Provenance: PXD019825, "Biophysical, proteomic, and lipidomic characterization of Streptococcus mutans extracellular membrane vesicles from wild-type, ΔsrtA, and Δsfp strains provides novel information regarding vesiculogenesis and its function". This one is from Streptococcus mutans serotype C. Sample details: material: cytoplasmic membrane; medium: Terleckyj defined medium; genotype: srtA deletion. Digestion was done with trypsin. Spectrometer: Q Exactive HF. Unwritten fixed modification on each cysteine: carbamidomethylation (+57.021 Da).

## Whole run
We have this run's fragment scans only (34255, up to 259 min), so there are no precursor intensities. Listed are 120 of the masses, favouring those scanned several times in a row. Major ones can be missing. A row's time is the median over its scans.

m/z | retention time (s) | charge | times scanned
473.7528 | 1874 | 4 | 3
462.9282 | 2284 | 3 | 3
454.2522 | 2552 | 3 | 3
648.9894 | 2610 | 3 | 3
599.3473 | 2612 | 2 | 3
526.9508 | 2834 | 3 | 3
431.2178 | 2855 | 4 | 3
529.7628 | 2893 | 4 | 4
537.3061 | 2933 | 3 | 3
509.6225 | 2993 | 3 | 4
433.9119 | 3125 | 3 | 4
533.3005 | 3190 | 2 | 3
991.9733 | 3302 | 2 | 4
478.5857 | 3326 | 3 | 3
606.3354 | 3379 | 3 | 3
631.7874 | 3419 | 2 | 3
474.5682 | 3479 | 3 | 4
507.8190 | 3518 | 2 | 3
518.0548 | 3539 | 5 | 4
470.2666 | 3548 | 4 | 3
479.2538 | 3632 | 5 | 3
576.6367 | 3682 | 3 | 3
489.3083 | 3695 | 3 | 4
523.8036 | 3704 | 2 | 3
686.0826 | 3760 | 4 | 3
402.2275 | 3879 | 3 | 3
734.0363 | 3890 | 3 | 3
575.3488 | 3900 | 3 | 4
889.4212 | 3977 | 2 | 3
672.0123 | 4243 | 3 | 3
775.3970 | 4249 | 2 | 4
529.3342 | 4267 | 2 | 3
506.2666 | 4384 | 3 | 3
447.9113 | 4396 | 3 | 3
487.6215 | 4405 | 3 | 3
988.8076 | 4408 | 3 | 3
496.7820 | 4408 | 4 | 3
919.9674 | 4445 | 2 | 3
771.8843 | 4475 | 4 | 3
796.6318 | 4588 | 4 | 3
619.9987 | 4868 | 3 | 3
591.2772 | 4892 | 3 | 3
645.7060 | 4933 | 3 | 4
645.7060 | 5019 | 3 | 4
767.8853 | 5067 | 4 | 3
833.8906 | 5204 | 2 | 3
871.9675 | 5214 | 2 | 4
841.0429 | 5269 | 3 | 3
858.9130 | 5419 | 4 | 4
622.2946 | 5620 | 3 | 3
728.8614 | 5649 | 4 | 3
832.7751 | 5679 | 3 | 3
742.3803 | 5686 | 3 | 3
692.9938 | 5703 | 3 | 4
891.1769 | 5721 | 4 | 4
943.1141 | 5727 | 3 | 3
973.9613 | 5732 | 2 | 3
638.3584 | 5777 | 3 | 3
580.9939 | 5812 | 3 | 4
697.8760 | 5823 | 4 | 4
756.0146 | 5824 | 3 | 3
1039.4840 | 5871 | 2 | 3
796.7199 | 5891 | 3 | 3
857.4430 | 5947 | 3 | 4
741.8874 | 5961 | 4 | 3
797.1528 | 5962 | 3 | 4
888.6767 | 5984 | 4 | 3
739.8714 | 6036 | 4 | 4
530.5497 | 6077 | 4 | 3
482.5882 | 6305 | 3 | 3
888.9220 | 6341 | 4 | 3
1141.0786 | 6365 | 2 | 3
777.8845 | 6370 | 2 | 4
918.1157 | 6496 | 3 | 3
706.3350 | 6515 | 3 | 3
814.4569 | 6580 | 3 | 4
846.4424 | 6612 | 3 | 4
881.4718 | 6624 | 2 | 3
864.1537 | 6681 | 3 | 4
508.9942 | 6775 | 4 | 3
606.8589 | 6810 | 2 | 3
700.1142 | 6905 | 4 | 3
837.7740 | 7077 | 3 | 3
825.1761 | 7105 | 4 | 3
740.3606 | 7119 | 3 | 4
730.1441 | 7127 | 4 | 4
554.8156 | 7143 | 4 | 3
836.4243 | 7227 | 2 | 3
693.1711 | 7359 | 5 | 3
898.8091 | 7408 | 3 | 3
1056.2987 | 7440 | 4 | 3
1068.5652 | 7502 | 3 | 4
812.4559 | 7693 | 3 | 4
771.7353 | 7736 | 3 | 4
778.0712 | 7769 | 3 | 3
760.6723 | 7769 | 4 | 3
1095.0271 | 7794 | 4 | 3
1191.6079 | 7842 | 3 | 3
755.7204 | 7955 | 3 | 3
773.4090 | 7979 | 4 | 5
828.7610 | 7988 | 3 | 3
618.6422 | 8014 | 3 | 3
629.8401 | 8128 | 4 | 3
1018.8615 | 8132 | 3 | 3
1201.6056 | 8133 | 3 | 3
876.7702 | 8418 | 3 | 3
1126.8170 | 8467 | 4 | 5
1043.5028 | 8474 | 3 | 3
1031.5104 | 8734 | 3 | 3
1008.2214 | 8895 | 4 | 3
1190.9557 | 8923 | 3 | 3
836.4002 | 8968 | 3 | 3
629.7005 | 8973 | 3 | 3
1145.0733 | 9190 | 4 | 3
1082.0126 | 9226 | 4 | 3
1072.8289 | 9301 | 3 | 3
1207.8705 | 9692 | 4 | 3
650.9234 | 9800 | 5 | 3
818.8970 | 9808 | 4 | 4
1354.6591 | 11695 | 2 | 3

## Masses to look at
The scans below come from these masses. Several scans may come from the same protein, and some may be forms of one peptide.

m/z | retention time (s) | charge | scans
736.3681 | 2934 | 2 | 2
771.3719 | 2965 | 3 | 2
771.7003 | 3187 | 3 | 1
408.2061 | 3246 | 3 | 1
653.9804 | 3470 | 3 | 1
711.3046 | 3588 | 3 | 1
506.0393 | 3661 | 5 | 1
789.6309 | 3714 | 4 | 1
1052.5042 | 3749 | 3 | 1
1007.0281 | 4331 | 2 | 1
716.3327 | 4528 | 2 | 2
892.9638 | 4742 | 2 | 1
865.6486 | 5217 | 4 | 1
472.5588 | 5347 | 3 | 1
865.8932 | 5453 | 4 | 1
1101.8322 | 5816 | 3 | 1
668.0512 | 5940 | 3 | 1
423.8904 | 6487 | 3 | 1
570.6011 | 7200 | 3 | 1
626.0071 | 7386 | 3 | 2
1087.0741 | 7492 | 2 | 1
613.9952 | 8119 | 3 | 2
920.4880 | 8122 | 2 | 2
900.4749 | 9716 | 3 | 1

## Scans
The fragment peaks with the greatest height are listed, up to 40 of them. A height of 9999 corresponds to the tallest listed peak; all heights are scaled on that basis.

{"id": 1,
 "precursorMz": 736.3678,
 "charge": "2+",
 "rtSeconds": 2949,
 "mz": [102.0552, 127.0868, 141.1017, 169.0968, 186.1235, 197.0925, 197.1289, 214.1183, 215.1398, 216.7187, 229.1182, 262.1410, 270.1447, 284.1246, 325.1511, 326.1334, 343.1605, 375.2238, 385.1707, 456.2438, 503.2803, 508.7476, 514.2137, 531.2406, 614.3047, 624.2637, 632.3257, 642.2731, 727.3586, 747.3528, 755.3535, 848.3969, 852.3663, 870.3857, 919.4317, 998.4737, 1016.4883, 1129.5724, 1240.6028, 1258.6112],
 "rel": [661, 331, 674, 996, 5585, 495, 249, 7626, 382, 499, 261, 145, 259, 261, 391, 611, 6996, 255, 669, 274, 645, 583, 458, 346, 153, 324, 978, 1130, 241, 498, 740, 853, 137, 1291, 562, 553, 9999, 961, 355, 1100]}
Peptide call: NVEIPATDEQLDK - 99%
From: Glutamine synthetase (glnA, Q8DVU9)
Peak annotations:
- Imm-E, 102.0552
- int(PA-CO), 141.1017
- int(PA), 169.0968
- a2+, 186.1235
- b2-NH3+, 197.0925
- b2+, 214.1183
- int(VE), 229.1182
- y2+, 262.1410
- int(PAT), 270.1447
- b3-H2O+, 325.1511
- b3-NH3+, 326.1334
- b3+, 343.1605
- y3+, 375.2238
- int(PATD), 385.1707
- b4+, 456.2438
- y4+, 503.2803
- y9++, 508.7476
- int(PATDE), 514.2137
- y5+, 632.3257
- int(PATDEQ), 642.2731
- prec-H2O++, 727.3586
- y6+, 747.3528
- y7+, 848.3969
- y8+, 919.4317
- y9-H2O+, 998.4737
- y9+, 1016.4883
- y10+, 1129.5724
- y11-H2O+, 1240.6028
- y11+, 1258.6112

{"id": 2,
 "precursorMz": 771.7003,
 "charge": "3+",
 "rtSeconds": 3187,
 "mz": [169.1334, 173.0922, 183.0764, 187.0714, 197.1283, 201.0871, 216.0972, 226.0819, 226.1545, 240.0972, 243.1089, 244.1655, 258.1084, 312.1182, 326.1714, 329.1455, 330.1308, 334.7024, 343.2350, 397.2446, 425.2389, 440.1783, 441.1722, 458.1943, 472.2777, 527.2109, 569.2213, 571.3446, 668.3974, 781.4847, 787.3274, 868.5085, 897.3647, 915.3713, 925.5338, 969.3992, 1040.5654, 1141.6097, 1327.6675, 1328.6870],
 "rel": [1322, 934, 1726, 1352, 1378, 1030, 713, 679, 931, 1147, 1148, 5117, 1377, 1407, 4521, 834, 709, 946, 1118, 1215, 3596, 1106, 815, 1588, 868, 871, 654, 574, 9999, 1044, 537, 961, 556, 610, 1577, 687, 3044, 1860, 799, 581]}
Peptide call: EAEQSQNQAGETN(+0.98)GSIPVEVPK - 99%
From: Cell surface antigen I/II (spaP, P23504)
Peak annotations:
- int(PV-CO), 169.1334
- a2+, 173.0922
- b2-H2O+, 183.0764
- int(GE), 187.0714
- int(PV), 197.1283
- b2+, 201.0871
- int(QS), 216.0972
- y2-H2O+, 226.1545
- int(EQ-H2O), 240.0972
- int(QN), 243.1089
- y2+, 244.1655
- int(EQ), 258.1084
- b3-H2O+, 312.1182
- int(PVE), 326.1714
- int(AEQ), 329.1455
- b3+, 330.1308
- y6++, 334.7024
- y3+, 343.2350
- int(SIPV), 397.2446
- int(PVEV), 425.2389
- b4-H2O+, 440.1783
- b4+, 458.1943
- y4+, 472.2777
- b5-H2O+, 527.2109
- y5+, 571.3446
- y6+, 668.3974
- y7+, 781.4847
- b7+, 787.3274
- y8+, 868.5085
- b8-H2O+, 897.3647
- b8+, 915.3713
- y9+, 925.5338
- b9-NH3+, 969.3992
- y10+, 1040.5654
- y11+, 1141.6097
- y13+, 1327.6675

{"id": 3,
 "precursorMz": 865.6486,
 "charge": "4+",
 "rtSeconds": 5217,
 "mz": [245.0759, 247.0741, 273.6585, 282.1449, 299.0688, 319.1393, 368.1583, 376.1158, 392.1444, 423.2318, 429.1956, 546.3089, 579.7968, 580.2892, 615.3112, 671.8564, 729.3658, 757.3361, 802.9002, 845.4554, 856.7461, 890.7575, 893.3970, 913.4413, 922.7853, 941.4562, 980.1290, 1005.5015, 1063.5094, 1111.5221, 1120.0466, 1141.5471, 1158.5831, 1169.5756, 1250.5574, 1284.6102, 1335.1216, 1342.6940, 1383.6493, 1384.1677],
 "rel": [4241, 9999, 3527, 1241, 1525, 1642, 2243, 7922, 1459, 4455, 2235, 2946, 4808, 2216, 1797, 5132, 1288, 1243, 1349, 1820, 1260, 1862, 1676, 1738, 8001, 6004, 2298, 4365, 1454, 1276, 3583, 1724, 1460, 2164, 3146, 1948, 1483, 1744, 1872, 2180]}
Peptide call: MDEFGNPTTEVNDKGGYFDLAPTDLADNTRR - 99%
From: Glutamine synthetase (glnA, Q8DVU9)
Peak annotations:
- int(DE), 245.0759
- b2+, 247.0741
- y4++, 273.6585
- int(FGN), 319.1393
- int(GYF), 368.1583
- b3+, 376.1158
- int(DEF), 392.1444
- y7++, 423.2318
- int(PTTE), 429.1956
- y4+, 546.3089
- y10++, 579.7968
- y11++, 615.3112
- y12++, 671.8564
- y13++, 729.3658
- y14++, 802.9002
- y7+, 845.4554
- y23+++, 856.7461
- y25+++, 922.7853
- y17++, 941.4562
- y18++, 1005.5015
- y20-NH3++, 1111.5221
- y20++, 1120.0466
- y10-NH3+, 1141.5471
- y10+, 1158.5831
- y21++, 1169.5756
- b23++, 1250.5574
- y23++, 1284.6102
- y24++, 1335.1216
- y12+, 1342.6940
- y25++, 1383.6493

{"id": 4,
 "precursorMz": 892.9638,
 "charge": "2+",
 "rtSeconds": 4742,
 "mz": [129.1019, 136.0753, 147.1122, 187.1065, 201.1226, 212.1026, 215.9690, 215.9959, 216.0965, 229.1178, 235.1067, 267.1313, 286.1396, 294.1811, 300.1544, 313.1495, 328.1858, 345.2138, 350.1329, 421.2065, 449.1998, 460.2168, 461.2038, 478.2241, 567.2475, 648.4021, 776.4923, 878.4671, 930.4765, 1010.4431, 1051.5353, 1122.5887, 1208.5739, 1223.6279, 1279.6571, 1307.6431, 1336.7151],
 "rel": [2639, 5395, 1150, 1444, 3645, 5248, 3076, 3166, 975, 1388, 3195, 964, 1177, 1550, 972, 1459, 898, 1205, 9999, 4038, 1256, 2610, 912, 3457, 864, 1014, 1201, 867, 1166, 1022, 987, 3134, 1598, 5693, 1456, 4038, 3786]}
Peptide call: YADVLTACDKIQLFK - 99%
From: Glutamine synthetase (glnA, Q8DVU9)
Peak annotations:
- y1-H2O+, 129.1019
- Imm-Y, 136.0753
- y1+, 147.1122
- b2+, 235.1067
- int(ADV), 286.1396
- y2+, 294.1811
- int(DVL), 328.1858
- b3+, 350.1329
- a4+, 421.2065
- b4+, 449.1998
- y5+, 648.4021
- y6+, 776.4923
- y8+, 1051.5353
- y9+, 1122.5887
- y10+, 1223.6279
- y11+, 1336.7151

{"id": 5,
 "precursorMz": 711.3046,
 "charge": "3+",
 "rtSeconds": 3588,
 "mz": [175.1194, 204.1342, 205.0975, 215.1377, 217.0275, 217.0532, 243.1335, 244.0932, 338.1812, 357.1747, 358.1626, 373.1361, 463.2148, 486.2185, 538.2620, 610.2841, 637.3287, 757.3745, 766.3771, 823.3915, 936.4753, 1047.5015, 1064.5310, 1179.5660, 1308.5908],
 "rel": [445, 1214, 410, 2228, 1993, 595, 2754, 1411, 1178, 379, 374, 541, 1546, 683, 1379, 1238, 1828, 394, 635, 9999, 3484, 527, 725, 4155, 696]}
Peptide call: FGINGSGMHCNM(+15.99)SLFGSDGK - 35% or FGINGSGM(+15.99)HCNMSLFGSDGK - 20%
Same sequence; the site is what is uncertain.
From: Glutamine synthetase (glnA, Q8DVU9), if the peptide is right
Peak annotations for the leading candidate:
- y2+, 204.1342
- b2+, 205.0975
- y5+, 463.2148
- y6+, 610.2841
Looks chimeric with: IEDQLGEVAEYR, 2+, precursor 711.35. Ions: y1+ 175.1194, b2+ 243.1335, y2+ 338.1812, b3+ 358.1626, b4+ 486.2185, y4+ 538.2620, y5+ 637.3287, y6+ 766.3771, y7+ 823.3915, y8+ 936.4753, y9+ 1064.5310, y10+ 1179.5660

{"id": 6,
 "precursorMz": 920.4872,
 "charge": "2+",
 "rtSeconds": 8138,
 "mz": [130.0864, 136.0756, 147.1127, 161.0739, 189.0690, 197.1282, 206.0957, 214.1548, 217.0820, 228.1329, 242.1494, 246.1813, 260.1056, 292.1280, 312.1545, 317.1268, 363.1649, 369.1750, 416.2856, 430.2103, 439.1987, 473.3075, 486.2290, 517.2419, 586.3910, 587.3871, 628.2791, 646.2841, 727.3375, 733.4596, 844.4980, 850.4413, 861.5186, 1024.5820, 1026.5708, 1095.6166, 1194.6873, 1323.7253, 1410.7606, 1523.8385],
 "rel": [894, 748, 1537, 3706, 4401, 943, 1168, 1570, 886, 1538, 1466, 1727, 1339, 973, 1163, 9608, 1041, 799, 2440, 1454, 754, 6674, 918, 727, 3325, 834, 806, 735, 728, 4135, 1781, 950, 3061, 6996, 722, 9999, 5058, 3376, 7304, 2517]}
Peptide call: GMQLSEVAYQFLGGLVK - 99%
From: Glutamine synthetase (glnA, Q8DVU9)
Peak annotations:
- y1-NH3+, 130.0864
- Imm-Y, 136.0756
- y1+, 147.1127
- a2+, 161.0739
- b2+, 189.0690
- int(QL-CO), 214.1548
- int(SE), 217.0820
- int(LGG), 228.1329
- int(QL), 242.1494
- y2+, 246.1813
- int(MQ), 260.1056
- int(YQ), 292.1280
- b3+, 317.1268
- int(AYQ), 363.1649
- y4+, 416.2856
- b4+, 430.2103
- int(YQF), 439.1987
- y5+, 473.3075
- b5+, 517.2419
- y6+, 586.3910
- b6-H2O+, 628.2791
- b6+, 646.2841
- b7-H2O+, 727.3375
- y7+, 733.4596
- y8-NH3+, 844.4980
- y8+, 861.5186
- y9+, 1024.5820
- y10+, 1095.6166
- y11+, 1194.6873
- y12+, 1323.7253
- y13+, 1410.7606
- y14+, 1523.8385

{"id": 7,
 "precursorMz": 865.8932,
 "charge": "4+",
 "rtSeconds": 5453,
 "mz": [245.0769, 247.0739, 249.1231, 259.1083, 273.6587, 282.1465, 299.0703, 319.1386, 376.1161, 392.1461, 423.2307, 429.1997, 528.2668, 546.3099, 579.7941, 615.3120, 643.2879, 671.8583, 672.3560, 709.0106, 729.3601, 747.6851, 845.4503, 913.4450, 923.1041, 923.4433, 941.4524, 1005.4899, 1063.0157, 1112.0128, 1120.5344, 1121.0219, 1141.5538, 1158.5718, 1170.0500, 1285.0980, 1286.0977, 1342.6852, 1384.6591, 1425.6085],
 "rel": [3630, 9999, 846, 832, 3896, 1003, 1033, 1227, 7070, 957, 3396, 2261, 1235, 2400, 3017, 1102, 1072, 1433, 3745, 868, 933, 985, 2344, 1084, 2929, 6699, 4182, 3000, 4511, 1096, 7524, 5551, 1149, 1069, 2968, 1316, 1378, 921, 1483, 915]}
Against scan 3, the neutral mass is about 0.98 Da heavier. The peaks in common include scan 3's y10+, y10++, y11++, y12+, y12++, y13++, y17++ and y18++. Moved by the same mass, divided by the ion's charge: scan 3's y20++ to 1120.5344, y21++ to 1170.0500, y23++ to 1285.0980, y25+++ to 923.1041.
Peptide call: MDEFGNPTTEVN(+0.98)DKGGYFDLAPTDLADNTRR - 98%
From: Glutamine synthetase (glnA, Q8DVU9)
Peak annotations:
- int(DE), 245.0769
- b2+, 247.0739
- y4++, 273.6587
- int(FGN), 319.1386
- b3+, 376.1161
- int(DEF), 392.1461
- y7++, 423.2307
- int(PTTEV), 528.2668
- y4+, 546.3099
- y10++, 579.7941
- y11++, 615.3120
- int(PTTEVN(+0.98)), 643.2879
- y12++, 671.8583
- y19+++, 709.0106
- y13++, 729.3601
- y7+, 845.4503
- y25+++, 923.1041
- y25+++ isotope, 923.4433
- y17++, 941.4524
- y18++, 1005.4899
- y19++, 1063.0157
- y20-NH3++, 1112.0128
- y20++, 1120.5344
- y10-NH3+, 1141.5538
- y10+, 1158.5718
- y21++, 1170.0500
- y23++, 1285.0980
- y12+, 1342.6852

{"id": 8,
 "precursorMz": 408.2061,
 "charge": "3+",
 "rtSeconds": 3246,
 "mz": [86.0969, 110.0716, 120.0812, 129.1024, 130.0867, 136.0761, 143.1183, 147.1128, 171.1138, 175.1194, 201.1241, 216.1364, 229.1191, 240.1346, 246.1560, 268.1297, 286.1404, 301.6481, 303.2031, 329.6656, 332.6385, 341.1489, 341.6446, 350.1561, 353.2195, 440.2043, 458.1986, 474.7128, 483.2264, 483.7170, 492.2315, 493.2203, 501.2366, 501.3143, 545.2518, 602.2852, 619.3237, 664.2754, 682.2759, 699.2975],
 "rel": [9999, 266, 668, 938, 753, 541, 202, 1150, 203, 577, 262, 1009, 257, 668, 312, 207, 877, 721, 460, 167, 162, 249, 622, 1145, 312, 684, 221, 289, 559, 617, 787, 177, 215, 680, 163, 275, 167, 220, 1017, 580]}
Peptide call: unidentified

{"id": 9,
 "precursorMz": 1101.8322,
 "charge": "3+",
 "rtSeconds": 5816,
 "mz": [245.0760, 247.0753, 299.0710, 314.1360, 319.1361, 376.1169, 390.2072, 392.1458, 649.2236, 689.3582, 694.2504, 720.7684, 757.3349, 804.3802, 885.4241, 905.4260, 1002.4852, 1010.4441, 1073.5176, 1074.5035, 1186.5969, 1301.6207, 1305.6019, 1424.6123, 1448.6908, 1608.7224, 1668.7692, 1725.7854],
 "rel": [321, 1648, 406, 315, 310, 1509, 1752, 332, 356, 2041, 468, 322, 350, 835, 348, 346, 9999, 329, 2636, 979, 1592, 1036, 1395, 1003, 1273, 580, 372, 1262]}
Against scan 3, the neutral mass is about 156.09 Da lighter. Shared peaks include that scan's b2+ and b3+. Shifted by that mass, divided by the ion's charge: that scan's y7+ to 689.3582 (y6+ here), y10+ to 1002.4852 (y9+ here), y12+ to 1186.5969 (y11+ here), y25++ to 1305.6019 (y24++ here).
Peptide call: MDEFGNPTTEVNDKGGYFDLAPTDLADNTR - 90%
From: Glutamine synthetase (glnA, Q8DVU9)
Peak annotations:
- int(DE), 245.0760
- b2+, 247.0753
- int(FGN), 319.1361
- b3+, 376.1169
- y3+, 390.2072
- int(DEF), 392.1458
- y6+, 689.3582
- b6+, 694.2504
- y7+, 804.3802
- y8+, 905.4260
- y9+, 1002.4852
- y10+, 1073.5176
- y11+, 1186.5969
- y12+, 1301.6207
- y24++, 1305.6019
- y13+, 1448.6908
- y15+, 1668.7692
- y16+, 1725.7854

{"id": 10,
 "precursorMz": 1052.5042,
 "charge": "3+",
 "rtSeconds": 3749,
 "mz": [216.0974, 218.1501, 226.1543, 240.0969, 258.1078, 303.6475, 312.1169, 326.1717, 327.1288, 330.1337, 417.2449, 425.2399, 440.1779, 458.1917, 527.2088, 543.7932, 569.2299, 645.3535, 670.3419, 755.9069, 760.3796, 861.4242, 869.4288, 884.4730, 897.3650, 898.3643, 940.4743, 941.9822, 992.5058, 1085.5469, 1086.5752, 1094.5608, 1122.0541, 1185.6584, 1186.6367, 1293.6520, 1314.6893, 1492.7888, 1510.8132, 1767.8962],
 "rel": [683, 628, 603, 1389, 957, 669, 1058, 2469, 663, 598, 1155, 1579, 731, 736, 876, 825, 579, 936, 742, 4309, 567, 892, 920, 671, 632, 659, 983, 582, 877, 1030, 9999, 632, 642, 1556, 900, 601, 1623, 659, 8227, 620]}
Relative to scan 2, the neutral mass is about 842.41 Da heavier. The peaks in common include scan 2's b3+ and b4+. Moved by the same mass, divided by the ion's charge: that scan's y2+ to 1086.5752 (y10+ here), y3+ to 1185.6584 (y11+ here), y4+ to 1314.6893 (y12+ here), y6+ to 1510.8132 (y14+ here), y6++ to 755.9069 (y14++ here).
Peptide call: EAEQSQNQAGETN(+0.98)GSIPVEVPKTDLDQAAK - 98%
From: Cell surface antigen I/II (spaP, P23504)
Peak annotations:
- int(QS), 216.0974
- y2+, 218.1501
- int(PK), 226.1543
- int(EQ-H2O), 240.0969
- int(EQ), 258.1078
- b3-H2O+, 312.1169
- int(PVE), 326.1717
- b3+, 330.1337
- y4+, 417.2449
- int(PVEV), 425.2399
- b4-H2O+, 440.1779
- b4+, 458.1917
- b5-H2O+, 527.2088
- y10++, 543.7932
- y6+, 645.3535
- int(PKTDLD), 670.3419
- y14++, 755.9069
- y7+, 760.3796
- y8+, 861.4242
- y17++, 884.4730
- b8-H2O+, 897.3650
- b8-NH3+, 898.3643
- y18++, 941.9822
- y19++, 992.5058
- y21++, 1085.5469
- y10+, 1086.5752
- y11+, 1185.6584
- y12+, 1314.6893
- y14-H2O+, 1492.7888
- y14+, 1510.8132

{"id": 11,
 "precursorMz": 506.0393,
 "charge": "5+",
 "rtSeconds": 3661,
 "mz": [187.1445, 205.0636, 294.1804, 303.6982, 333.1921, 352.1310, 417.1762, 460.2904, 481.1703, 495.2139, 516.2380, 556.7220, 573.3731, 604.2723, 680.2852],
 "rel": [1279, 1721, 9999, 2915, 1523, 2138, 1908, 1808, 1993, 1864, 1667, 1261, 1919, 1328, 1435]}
Peptide call: M(+15.99)GFEVEASHHEVAIGQHEIDFK - 60%
From: Glutamine synthetase (glnA, Q8DVU9), if the peptide is right
Peak annotations:
- b2+, 205.0636
- y2+, 294.1804
- b3+, 352.1310
- b4-CH4SO+, 417.1762
- b4+, 481.1703

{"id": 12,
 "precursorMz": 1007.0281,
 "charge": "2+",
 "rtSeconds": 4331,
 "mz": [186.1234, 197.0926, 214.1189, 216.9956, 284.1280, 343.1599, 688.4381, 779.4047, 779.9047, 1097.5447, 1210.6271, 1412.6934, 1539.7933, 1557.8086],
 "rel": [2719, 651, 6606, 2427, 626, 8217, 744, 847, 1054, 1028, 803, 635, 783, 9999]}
Relative to scan 1, the neutral mass is about 541.32 Da heavier. The peaks in common include that scan's b2+ and b3+. Shifted by that mass, divided by the ion's charge: scan 1's y9+ to 1557.8086 (y14+ here), y9++ to 779.4047 (y14++ here).
Peptide call: NVEIPATDEQLDKVLSNK - 60%
From: Glutamine synthetase (glnA, Q8DVU9), if the peptide is right
Peak annotations:
- a2+, 186.1234
- b2-NH3+, 197.0926
- b2+, 214.1189
- b3+, 343.1599
- y6+, 688.4381
- y14++, 779.4047
- y14++ isotope, 779.9047
- y14-H2O+, 1539.7933
- y14+, 1557.8086

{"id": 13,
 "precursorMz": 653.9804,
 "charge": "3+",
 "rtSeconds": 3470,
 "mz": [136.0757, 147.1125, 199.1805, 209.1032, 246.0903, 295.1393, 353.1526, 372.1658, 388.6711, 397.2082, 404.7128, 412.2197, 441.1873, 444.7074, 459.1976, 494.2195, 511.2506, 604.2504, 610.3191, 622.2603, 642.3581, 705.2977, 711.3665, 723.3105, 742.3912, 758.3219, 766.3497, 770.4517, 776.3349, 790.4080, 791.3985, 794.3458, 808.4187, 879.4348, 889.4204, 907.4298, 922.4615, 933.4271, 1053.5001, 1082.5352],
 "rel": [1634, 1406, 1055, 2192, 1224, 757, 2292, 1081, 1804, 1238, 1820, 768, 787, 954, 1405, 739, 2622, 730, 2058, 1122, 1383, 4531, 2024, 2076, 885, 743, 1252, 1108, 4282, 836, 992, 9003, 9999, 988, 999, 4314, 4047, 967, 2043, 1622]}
Peptide call: HAYSYTAIMNPTVNSYK - 99%
From: Glutamine synthetase (glnA, Q8DVU9)
Peak annotations:
- Imm-Y, 136.0757
- y1+, 147.1125
- b2+, 209.1032
- int(MN), 246.0903
- b6-H2O++, 353.1526
- b3+, 372.1658
- b7-H2O++, 388.6711
- y3+, 397.2082
- y7++, 404.7128
- int(NPTV), 412.2197
- b4-H2O+, 441.1873
- b4+, 459.1976
- y4-NH3+, 494.2195
- y4+, 511.2506
- b5-H2O+, 604.2504
- y5+, 610.3191
- b5+, 622.2603
- b6-H2O+, 705.2977
- y6+, 711.3665
- b6+, 723.3105
- a7+, 766.3497
- b7-H2O+, 776.3349
- y7-H2O+, 790.4080
- y7-NH3+, 791.3985
- b7+, 794.3458
- y7+, 808.4187
- a8+, 879.4348
- b8-H2O+, 889.4204
- b8+, 907.4298
- y8+, 922.4615
- y9+, 1053.5001

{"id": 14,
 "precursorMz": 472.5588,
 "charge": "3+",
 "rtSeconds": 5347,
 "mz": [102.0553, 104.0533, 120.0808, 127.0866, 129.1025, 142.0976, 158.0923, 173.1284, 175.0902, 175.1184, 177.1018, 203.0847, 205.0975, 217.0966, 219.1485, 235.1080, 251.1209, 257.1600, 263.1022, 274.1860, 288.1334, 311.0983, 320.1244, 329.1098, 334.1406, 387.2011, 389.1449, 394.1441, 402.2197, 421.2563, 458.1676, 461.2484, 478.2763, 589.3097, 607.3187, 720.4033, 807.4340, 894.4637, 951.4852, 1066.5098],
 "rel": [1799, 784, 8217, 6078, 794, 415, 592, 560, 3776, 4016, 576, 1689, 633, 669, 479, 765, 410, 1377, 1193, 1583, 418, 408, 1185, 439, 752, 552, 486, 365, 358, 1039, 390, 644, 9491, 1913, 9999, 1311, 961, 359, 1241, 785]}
Peptide call: AMFDGSSIEGFVR - 99%
From: Glutamine synthetase (glnA, Q8DVU9)
Peak annotations:
- Imm-E, 102.0553
- Imm-M, 104.0533
- Imm-F, 120.0808
- y1-NH3+, 158.0923
- a2+, 175.0902
- y1+, 175.1184
- int(GF-CO), 177.1018
- b2+, 203.0847
- int(GF), 205.0975
- int(FD-CO), 235.1080
- y2-NH3+, 257.1600
- int(FD), 263.1022
- y2+, 274.1860
- int(FDG), 320.1244
- int(EGF), 334.1406
- int(MFD), 394.1441
- y3+, 421.2563
- y4-NH3+, 461.2484
- y4+, 478.2763
- y5-H2O+, 589.3097
- y5+, 607.3187
- y6+, 720.4033
- y7+, 807.4340
- y8+, 894.4637
- y9+, 951.4852
- y10+, 1066.5098

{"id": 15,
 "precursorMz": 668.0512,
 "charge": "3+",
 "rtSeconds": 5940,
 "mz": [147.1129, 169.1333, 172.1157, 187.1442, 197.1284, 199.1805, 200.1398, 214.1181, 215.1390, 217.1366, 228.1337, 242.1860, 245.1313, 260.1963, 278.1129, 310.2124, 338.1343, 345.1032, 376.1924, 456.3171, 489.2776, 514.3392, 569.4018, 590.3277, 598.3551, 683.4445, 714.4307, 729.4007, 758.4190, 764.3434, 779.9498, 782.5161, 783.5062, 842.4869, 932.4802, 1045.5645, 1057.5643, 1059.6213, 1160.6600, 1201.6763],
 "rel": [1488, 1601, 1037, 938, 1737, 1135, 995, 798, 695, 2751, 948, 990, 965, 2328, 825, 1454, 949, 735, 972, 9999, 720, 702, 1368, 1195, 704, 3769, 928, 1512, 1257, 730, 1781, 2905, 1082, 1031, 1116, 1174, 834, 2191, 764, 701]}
Peptide call: MLKIENLTGGYVNIPVLK - 99%
From: ABC transporter ATP-binding protein (IGS65_005805, A0AAX1K0Q1)
Peak annotations:
- y1+, 147.1129
- int(PV-CO), 169.1333
- int(LT-CO), 187.1442
- int(PV), 197.1284
- int(NL-CO), 200.1398
- int(VN), 214.1181
- int(LT), 215.1390
- a2+, 217.1366
- int(NL), 228.1337
- y2-H2O+, 242.1860
- b2+, 245.1313
- y2+, 260.1963
- int(GGY), 278.1129
- int(IPV), 310.2124
- y4+, 456.3171
- y5+, 569.4018
- y6+, 683.4445
- b6+, 729.4007
- y7+, 782.5161
- b7+, 842.4869
- b10+, 1057.5643
- y10+, 1059.6213
- y11+, 1160.6600

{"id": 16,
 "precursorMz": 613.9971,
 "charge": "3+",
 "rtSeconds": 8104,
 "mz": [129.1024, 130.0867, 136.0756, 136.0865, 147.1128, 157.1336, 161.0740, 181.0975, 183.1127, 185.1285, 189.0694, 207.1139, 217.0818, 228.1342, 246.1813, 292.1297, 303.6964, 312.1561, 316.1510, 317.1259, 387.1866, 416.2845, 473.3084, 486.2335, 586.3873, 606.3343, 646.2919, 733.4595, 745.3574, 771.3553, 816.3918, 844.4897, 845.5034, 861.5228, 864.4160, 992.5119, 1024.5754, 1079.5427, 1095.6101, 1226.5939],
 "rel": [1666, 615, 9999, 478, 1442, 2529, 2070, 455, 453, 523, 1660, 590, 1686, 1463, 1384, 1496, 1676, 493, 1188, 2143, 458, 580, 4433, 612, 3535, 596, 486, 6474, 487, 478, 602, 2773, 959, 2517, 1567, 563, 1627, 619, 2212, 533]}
The same neutral mass as scan 6, at another charge. Recurring here: that scan's y2+, y4+, y5+, y6+, y7+, y8+, y9+ and y10+.
Peptide call: GMQLSEVAYQFLGGLVK - 90%
From: Glutamine synthetase (glnA, Q8DVU9)
Peak annotations:
- y1-H2O+, 129.1024
- y1-NH3+, 130.0867
- Imm-Y, 136.0756
- y1+, 147.1128
- a2+, 161.0740
- b2+, 189.0694
- int(SE), 217.0818
- int(LGG), 228.1342
- y2+, 246.1813
- int(YQ), 292.1297
- int(SEV), 316.1510
- b3+, 317.1259
- int(SEVA), 387.1866
- y4+, 416.2845
- y5+, 473.3084
- y6+, 586.3873
- b6+, 646.2919
- y7+, 733.4595
- b7+, 745.3574
- b8+, 816.3918
- y8-NH3+, 844.4897
- y8+, 861.5228
- y9+, 1024.5754
- y10+, 1095.6101

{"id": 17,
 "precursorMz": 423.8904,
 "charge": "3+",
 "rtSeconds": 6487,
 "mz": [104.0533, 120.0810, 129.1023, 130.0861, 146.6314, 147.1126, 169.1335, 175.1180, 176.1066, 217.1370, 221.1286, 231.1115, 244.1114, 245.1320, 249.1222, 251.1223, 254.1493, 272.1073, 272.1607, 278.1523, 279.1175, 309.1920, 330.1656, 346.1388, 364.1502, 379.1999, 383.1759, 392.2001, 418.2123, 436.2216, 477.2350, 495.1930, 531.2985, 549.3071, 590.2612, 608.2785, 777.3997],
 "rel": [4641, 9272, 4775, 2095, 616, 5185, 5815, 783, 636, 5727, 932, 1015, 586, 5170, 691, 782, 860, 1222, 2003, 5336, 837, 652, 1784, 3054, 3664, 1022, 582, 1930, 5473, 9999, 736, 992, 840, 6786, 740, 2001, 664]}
Peptide call: LMFTDILGTMK - 99%
From: Glutamine synthetase (glnA, Q8DVU9)
Peak annotations:
- Imm-M, 104.0533
- Imm-F, 120.0810
- y1-H2O+, 129.1023
- y1-NH3+, 130.0861
- y1+, 147.1126
- a2+, 217.1370
- int(FT-CO), 221.1286
- int(FT-H2O), 231.1115
- b2+, 245.1320
- int(FT), 249.1222
- int(MF-CO), 251.1223
- int(LGT-H2O), 254.1493
- int(LGT), 272.1607
- y2+, 278.1523
- int(MF), 279.1175
- int(TDI), 330.1656
- int(FTD-H2O), 346.1388
- int(FTD), 364.1502
- y3+, 379.1999
- b3+, 392.2001
- prec-NH3+++, 418.2123
- y4+, 436.2216
- int(FTDI), 477.2350
- int(MFTD), 495.1930
- y5-H2O+, 531.2985
- y5+, 549.3071
- b5-H2O+, 590.2612
- b5+, 608.2785

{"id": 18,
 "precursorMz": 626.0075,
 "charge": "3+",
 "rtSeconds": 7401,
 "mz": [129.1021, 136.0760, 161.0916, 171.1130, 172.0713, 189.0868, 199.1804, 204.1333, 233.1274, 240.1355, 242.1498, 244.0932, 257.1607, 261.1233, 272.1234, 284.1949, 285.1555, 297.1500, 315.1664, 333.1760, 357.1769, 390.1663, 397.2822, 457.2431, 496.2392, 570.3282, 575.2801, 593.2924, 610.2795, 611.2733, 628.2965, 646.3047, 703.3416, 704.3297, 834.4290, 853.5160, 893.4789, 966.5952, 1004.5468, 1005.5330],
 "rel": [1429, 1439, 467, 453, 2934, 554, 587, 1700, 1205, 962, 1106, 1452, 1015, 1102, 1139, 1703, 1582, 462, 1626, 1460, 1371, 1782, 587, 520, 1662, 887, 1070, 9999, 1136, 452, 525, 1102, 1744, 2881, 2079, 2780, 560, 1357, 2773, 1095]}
Peptide call: STTINEIIGLLQPYEGK - 99%
From: ABC transporter ATP-binding protein (IGS65_005805, A0AAX1K0Q1)
Peak annotations:
- y1-H2O+, 129.1021
- Imm-Y, 136.0760
- a2+, 161.0916
- int(IG), 171.1130
- b2+, 189.0868
- y2+, 204.1333
- int(PY-CO), 233.1274
- int(LQ), 242.1498
- int(NE), 244.0932
- int(PY), 261.1233
- b3-H2O+, 272.1234
- int(IIG), 284.1949
- y5++, 297.1500
- y3-H2O+, 315.1664
- y3+, 333.1760
- int(INE), 357.1769
- int(PYE), 390.1663
- int(IIGL), 397.2822
- y4+, 496.2392
- y5-H2O+, 575.2801
- y5+, 593.2924
- b6-H2O+, 628.2965
- b6+, 646.3047
- y6-H2O+, 703.3416
- y6-NH3+, 704.3297
- y7+, 834.4290
- y9+, 1004.5468

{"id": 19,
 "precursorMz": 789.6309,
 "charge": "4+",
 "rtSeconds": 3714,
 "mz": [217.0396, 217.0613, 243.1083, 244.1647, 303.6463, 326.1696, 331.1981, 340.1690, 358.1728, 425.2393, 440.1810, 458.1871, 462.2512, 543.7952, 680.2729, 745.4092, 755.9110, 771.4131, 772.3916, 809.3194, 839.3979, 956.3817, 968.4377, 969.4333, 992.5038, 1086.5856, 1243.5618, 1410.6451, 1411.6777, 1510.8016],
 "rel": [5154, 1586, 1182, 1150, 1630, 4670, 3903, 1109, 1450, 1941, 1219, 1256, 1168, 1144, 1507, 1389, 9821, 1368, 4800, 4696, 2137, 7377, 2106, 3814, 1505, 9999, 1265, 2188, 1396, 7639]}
Peptide call: EAEQSQNQAGETN(+0.98)GSIPVEVPKTDLDQAAK - 45%
From: Cell surface antigen I/II (spaP, P23504), if the peptide is right
Peak annotations:
- int(PVE), 326.1696
- int(PVEV), 425.2393
- b4-H2O+, 440.1810
- b4+, 458.1871
- y10++, 543.7952
- y14++, 755.9110
- y19++, 992.5038
- y10+, 1086.5856
- y14+, 1510.8016

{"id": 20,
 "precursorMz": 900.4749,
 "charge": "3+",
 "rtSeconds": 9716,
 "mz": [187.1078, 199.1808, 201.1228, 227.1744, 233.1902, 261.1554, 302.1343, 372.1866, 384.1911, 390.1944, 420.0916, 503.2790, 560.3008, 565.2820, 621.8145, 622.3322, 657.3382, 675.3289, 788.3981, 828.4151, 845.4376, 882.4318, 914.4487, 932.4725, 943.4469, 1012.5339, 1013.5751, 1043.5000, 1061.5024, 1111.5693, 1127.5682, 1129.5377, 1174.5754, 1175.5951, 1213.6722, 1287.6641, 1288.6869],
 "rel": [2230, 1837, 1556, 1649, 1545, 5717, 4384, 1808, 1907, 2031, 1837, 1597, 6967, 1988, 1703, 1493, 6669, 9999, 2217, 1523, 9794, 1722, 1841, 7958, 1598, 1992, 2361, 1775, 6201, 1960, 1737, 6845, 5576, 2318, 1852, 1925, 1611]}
Peptide call: SVDPTANPYLALAVLLESGLDGIENK - 99%
From: Glutamine synthetase (glnA, Q8DVU9)
Peak annotations:
- b2+, 187.1078
- int(LL-CO), 199.1808
- int(LL), 227.1744
- y2+, 261.1554
- b3+, 302.1343
- y3-H2O+, 372.1866
- y3+, 390.1944
- y4+, 503.2790
- y5+, 560.3008
- y6+, 675.3289
- y7+, 788.3981
- y8-NH3+, 828.4151
- y8+, 845.4376
- y9-H2O+, 914.4487
- y9+, 932.4725
- y10-H2O+, 1043.5000
- y10+, 1061.5024
- b11+, 1129.5377
- y11+, 1174.5754
- y12+, 1287.6641

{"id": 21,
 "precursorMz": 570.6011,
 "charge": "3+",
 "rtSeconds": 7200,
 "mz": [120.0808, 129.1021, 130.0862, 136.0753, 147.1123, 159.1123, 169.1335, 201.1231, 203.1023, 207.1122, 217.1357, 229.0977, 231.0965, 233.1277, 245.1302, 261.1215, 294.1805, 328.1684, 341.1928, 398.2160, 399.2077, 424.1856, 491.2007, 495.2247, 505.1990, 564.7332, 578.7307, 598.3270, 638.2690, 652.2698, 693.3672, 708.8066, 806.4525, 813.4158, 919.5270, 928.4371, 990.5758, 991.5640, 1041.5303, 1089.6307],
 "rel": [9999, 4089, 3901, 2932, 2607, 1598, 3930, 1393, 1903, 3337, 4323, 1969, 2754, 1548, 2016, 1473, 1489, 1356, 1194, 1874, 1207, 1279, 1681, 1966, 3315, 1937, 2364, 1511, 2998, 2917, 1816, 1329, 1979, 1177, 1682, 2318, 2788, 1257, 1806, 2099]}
Peptide call: SFNLGPEPEFFLFK, carrying a calcium ion in place of two protons (+37.947 Da) at an undetermined site - 40%
From: Glutamine synthetase (glnA, Q8DVU9), if the peptide is right
Peak annotations:
- Imm-F, 120.0808
- y1-H2O+, 129.1021
- y1-NH3+, 130.0862
- y1+, 147.1123
- a2+, 207.1122
- y2+, 294.1805
- int(EFF), 424.1856
- y6-NH3+, 813.4158

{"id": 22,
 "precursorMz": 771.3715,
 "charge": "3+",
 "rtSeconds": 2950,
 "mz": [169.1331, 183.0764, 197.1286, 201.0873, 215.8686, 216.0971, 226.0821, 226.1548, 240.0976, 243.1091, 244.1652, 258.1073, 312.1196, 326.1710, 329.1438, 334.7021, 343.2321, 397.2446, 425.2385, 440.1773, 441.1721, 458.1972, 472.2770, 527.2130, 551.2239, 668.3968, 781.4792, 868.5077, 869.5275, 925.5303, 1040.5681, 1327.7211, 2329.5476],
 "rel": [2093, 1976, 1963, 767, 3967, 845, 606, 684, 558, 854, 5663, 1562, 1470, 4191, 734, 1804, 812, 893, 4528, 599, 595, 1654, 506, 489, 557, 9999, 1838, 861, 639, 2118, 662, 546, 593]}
Compared with scan 2, this peptide measures about 0.99 Da lighter. Recurring here: that scan's y2+, y3+, y4+, y6+, y6++, y7+, y8+ and y9+.
Peptide call: EAEQSQNQAGETNGSIPVEVPK - 90%
From: Cell surface antigen I/II (spaP, P23504)
Peak annotations:
- int(PV-CO), 169.1331
- b2-H2O+, 183.0764
- int(PV), 197.1286
- b2+, 201.0873
- int(QS), 216.0971
- y2-H2O+, 226.1548
- int(EQ-H2O), 240.0976
- int(QN), 243.1091
- y2+, 244.1652
- int(EQ), 258.1073
- b3-H2O+, 312.1196
- int(PVE), 326.1710
- int(AEQ), 329.1438
- y6++, 334.7021
- y3+, 343.2321
- int(SIPV), 397.2446
- int(PVEV), 425.2385
- b4-H2O+, 440.1773
- int(QSQN), 458.1972
- y4+, 472.2770
- b5-H2O+, 527.2130
- y6+, 668.3968
- y7+, 781.4792
- y8+, 868.5077
- y9+, 925.5303

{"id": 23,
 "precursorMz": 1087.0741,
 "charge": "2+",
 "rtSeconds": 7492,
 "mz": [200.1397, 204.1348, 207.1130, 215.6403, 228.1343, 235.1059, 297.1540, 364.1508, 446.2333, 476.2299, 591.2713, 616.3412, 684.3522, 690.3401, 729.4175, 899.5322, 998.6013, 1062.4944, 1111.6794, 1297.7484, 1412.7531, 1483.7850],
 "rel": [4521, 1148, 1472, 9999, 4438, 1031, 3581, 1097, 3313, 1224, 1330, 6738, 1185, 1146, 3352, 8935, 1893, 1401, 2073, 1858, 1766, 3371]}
Peptide call: NISFEVADGELVGLIGLNGAGK - 99%
From: ABC transporter ATP-binding protein (IGS65_005805, A0AAX1K0Q1)
Peak annotations:
- a2+, 200.1397
- y2+, 204.1348
- int(SF-CO), 207.1130
- b2+, 228.1343
- int(SF), 235.1059
- b3-H2O+, 297.1540
- int(SFE), 364.1508
- y5+, 446.2333
- b5+, 591.2713
- y7+, 616.3412
- b6+, 690.3401
- y8+, 729.4175
- y10+, 899.5322
- y11+, 998.6013
- b10+, 1062.4944
- y12+, 1111.6794
- y14+, 1297.7484
- y15+, 1412.7531
- y16+, 1483.7850

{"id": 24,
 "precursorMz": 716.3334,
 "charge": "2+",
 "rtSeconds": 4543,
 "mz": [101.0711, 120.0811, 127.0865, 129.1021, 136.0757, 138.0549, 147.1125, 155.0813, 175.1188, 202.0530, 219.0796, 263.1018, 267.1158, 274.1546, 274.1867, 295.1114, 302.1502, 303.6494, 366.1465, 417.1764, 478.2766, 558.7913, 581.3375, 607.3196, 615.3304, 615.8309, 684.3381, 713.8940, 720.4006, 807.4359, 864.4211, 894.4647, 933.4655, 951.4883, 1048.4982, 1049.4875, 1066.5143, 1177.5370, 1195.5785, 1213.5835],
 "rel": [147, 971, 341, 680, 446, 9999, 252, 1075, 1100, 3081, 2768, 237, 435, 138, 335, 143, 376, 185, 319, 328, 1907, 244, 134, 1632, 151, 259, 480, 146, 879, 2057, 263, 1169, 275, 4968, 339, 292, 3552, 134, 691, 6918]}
Compared with scan 14, the neutral mass is about 16.00 Da heavier. The peaks in common include scan 14's y2+, y4+, y5+, y6+, y7+, y8+, y9+ and y10+. Shifted by that mass: that scan's b2+ to 219.0796.
Peptide call: AM(+15.99)FDGSSIEGFVR - 99%
From: Glutamine synthetase (glnA, Q8DVU9)
Peak annotations:
- Imm-F, 120.0811
- b2-CH4SO+, 155.0813
- y1+, 175.1188
- b2+, 219.0796
- int(FD), 263.1018
- int(M(+15.99)F-CO), 267.1158
- y2+, 274.1867
- int(M(+15.99)F), 295.1114
- b3-CH4SO+, 302.1502
- b3+, 366.1465
- b4-CH4SO+, 417.1764
- y4+, 478.2766
- y5+, 607.3196
- y6+, 720.4006
- y7+, 807.4359
- y8+, 894.4647
- y9+, 951.4883
- y10-H2O+, 1048.4982
- y10-NH3+, 1049.4875
- y10+, 1066.5143
- y11-H2O+, 1195.5785
- y11+, 1213.5835

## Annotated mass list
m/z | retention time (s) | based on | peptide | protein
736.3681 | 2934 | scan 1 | NVEIPATDEQLDK | glnA
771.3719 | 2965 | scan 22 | EAEQSQNQAGETNGSIPVEVPK | spaP
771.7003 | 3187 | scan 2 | EAEQSQNQAGETN(+0.98)GSIPVEVPK | spaP
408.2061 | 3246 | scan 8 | unknown | -
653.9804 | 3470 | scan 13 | HAYSYTAIMNPTVNSYK | glnA
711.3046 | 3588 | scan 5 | FGINGSGMHCNM(+15.99)SLFGSDGK (only a guess) | glnA, if the peptide is right
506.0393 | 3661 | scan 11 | M(+15.99)GFEVEASHHEVAIGQHEIDFK (uncertain) | glnA, if the peptide is right
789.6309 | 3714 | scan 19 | EAEQSQNQAGETN(+0.98)GSIPVEVPKTDLDQAAK (only a guess) | spaP, if the peptide is right
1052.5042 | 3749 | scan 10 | EAEQSQNQAGETN(+0.98)GSIPVEVPKTDLDQAAK | spaP
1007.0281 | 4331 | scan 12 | NVEIPATDEQLDKVLSNK (uncertain) | glnA, if the peptide is right
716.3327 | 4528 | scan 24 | AM(+15.99)FDGSSIEGFVR | glnA
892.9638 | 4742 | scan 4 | YADVLTACDKIQLFK | glnA
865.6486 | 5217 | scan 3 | MDEFGNPTTEVNDKGGYFDLAPTDLADNTRR | glnA
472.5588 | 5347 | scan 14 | AMFDGSSIEGFVR | glnA
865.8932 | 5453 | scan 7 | MDEFGNPTTEVN(+0.98)DKGGYFDLAPTDLADNTRR | glnA
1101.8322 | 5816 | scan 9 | MDEFGNPTTEVNDKGGYFDLAPTDLADNTR | glnA
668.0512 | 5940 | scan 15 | MLKIENLTGGYVNIPVLK | ABC transporter ATP-binding protein (A0AAX1K0Q1)
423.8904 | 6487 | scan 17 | LMFTDILGTMK | glnA
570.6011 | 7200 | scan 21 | SFNLGPEPEFFLFK and a calcium ion in place of two protons (+37.947 Da), position not fixed by the fragments (only a guess) | glnA, if the peptide is right
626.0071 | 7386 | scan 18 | STTINEIIGLLQPYEGK | ABC transporter ATP-binding protein (A0AAX1K0Q1)
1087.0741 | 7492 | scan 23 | NISFEVADGELVGLIGLNGAGK | ABC transporter ATP-binding protein (A0AAX1K0Q1)
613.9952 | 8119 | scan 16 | GMQLSEVAYQFLGGLVK | glnA
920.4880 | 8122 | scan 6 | GMQLSEVAYQFLGGLVK | glnA
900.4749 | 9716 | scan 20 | SVDPTANPYLALAVLLESGLDGIENK | glnA

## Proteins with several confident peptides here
- Scans 1, 3, 4, 6, 7, 9, 13, 14, 16, 17, 20 and 24: 9 peptides of Glutamine synthetase (glnA, Q8DVU9). These scans cover residues 22-45, 51-63, 141-171, 202-216, 268-301 and 340-365 of its 448 residues. Scans 5, 11, 12 and 21 may belong here too.
- Scans 2, 10 and 22: 2 peptides of Cell surface antigen I/II (spaP, P23504). These scans cover residues 73-102 of its 1562 residues. Scan 19 may belong here too.
- Scans 15, 18 and 23: 3 peptides of ABC transporter ATP-binding protein (IGS65_005805, A0AAX1K0Q1). These scans cover residues 1-57 of its 241 residues.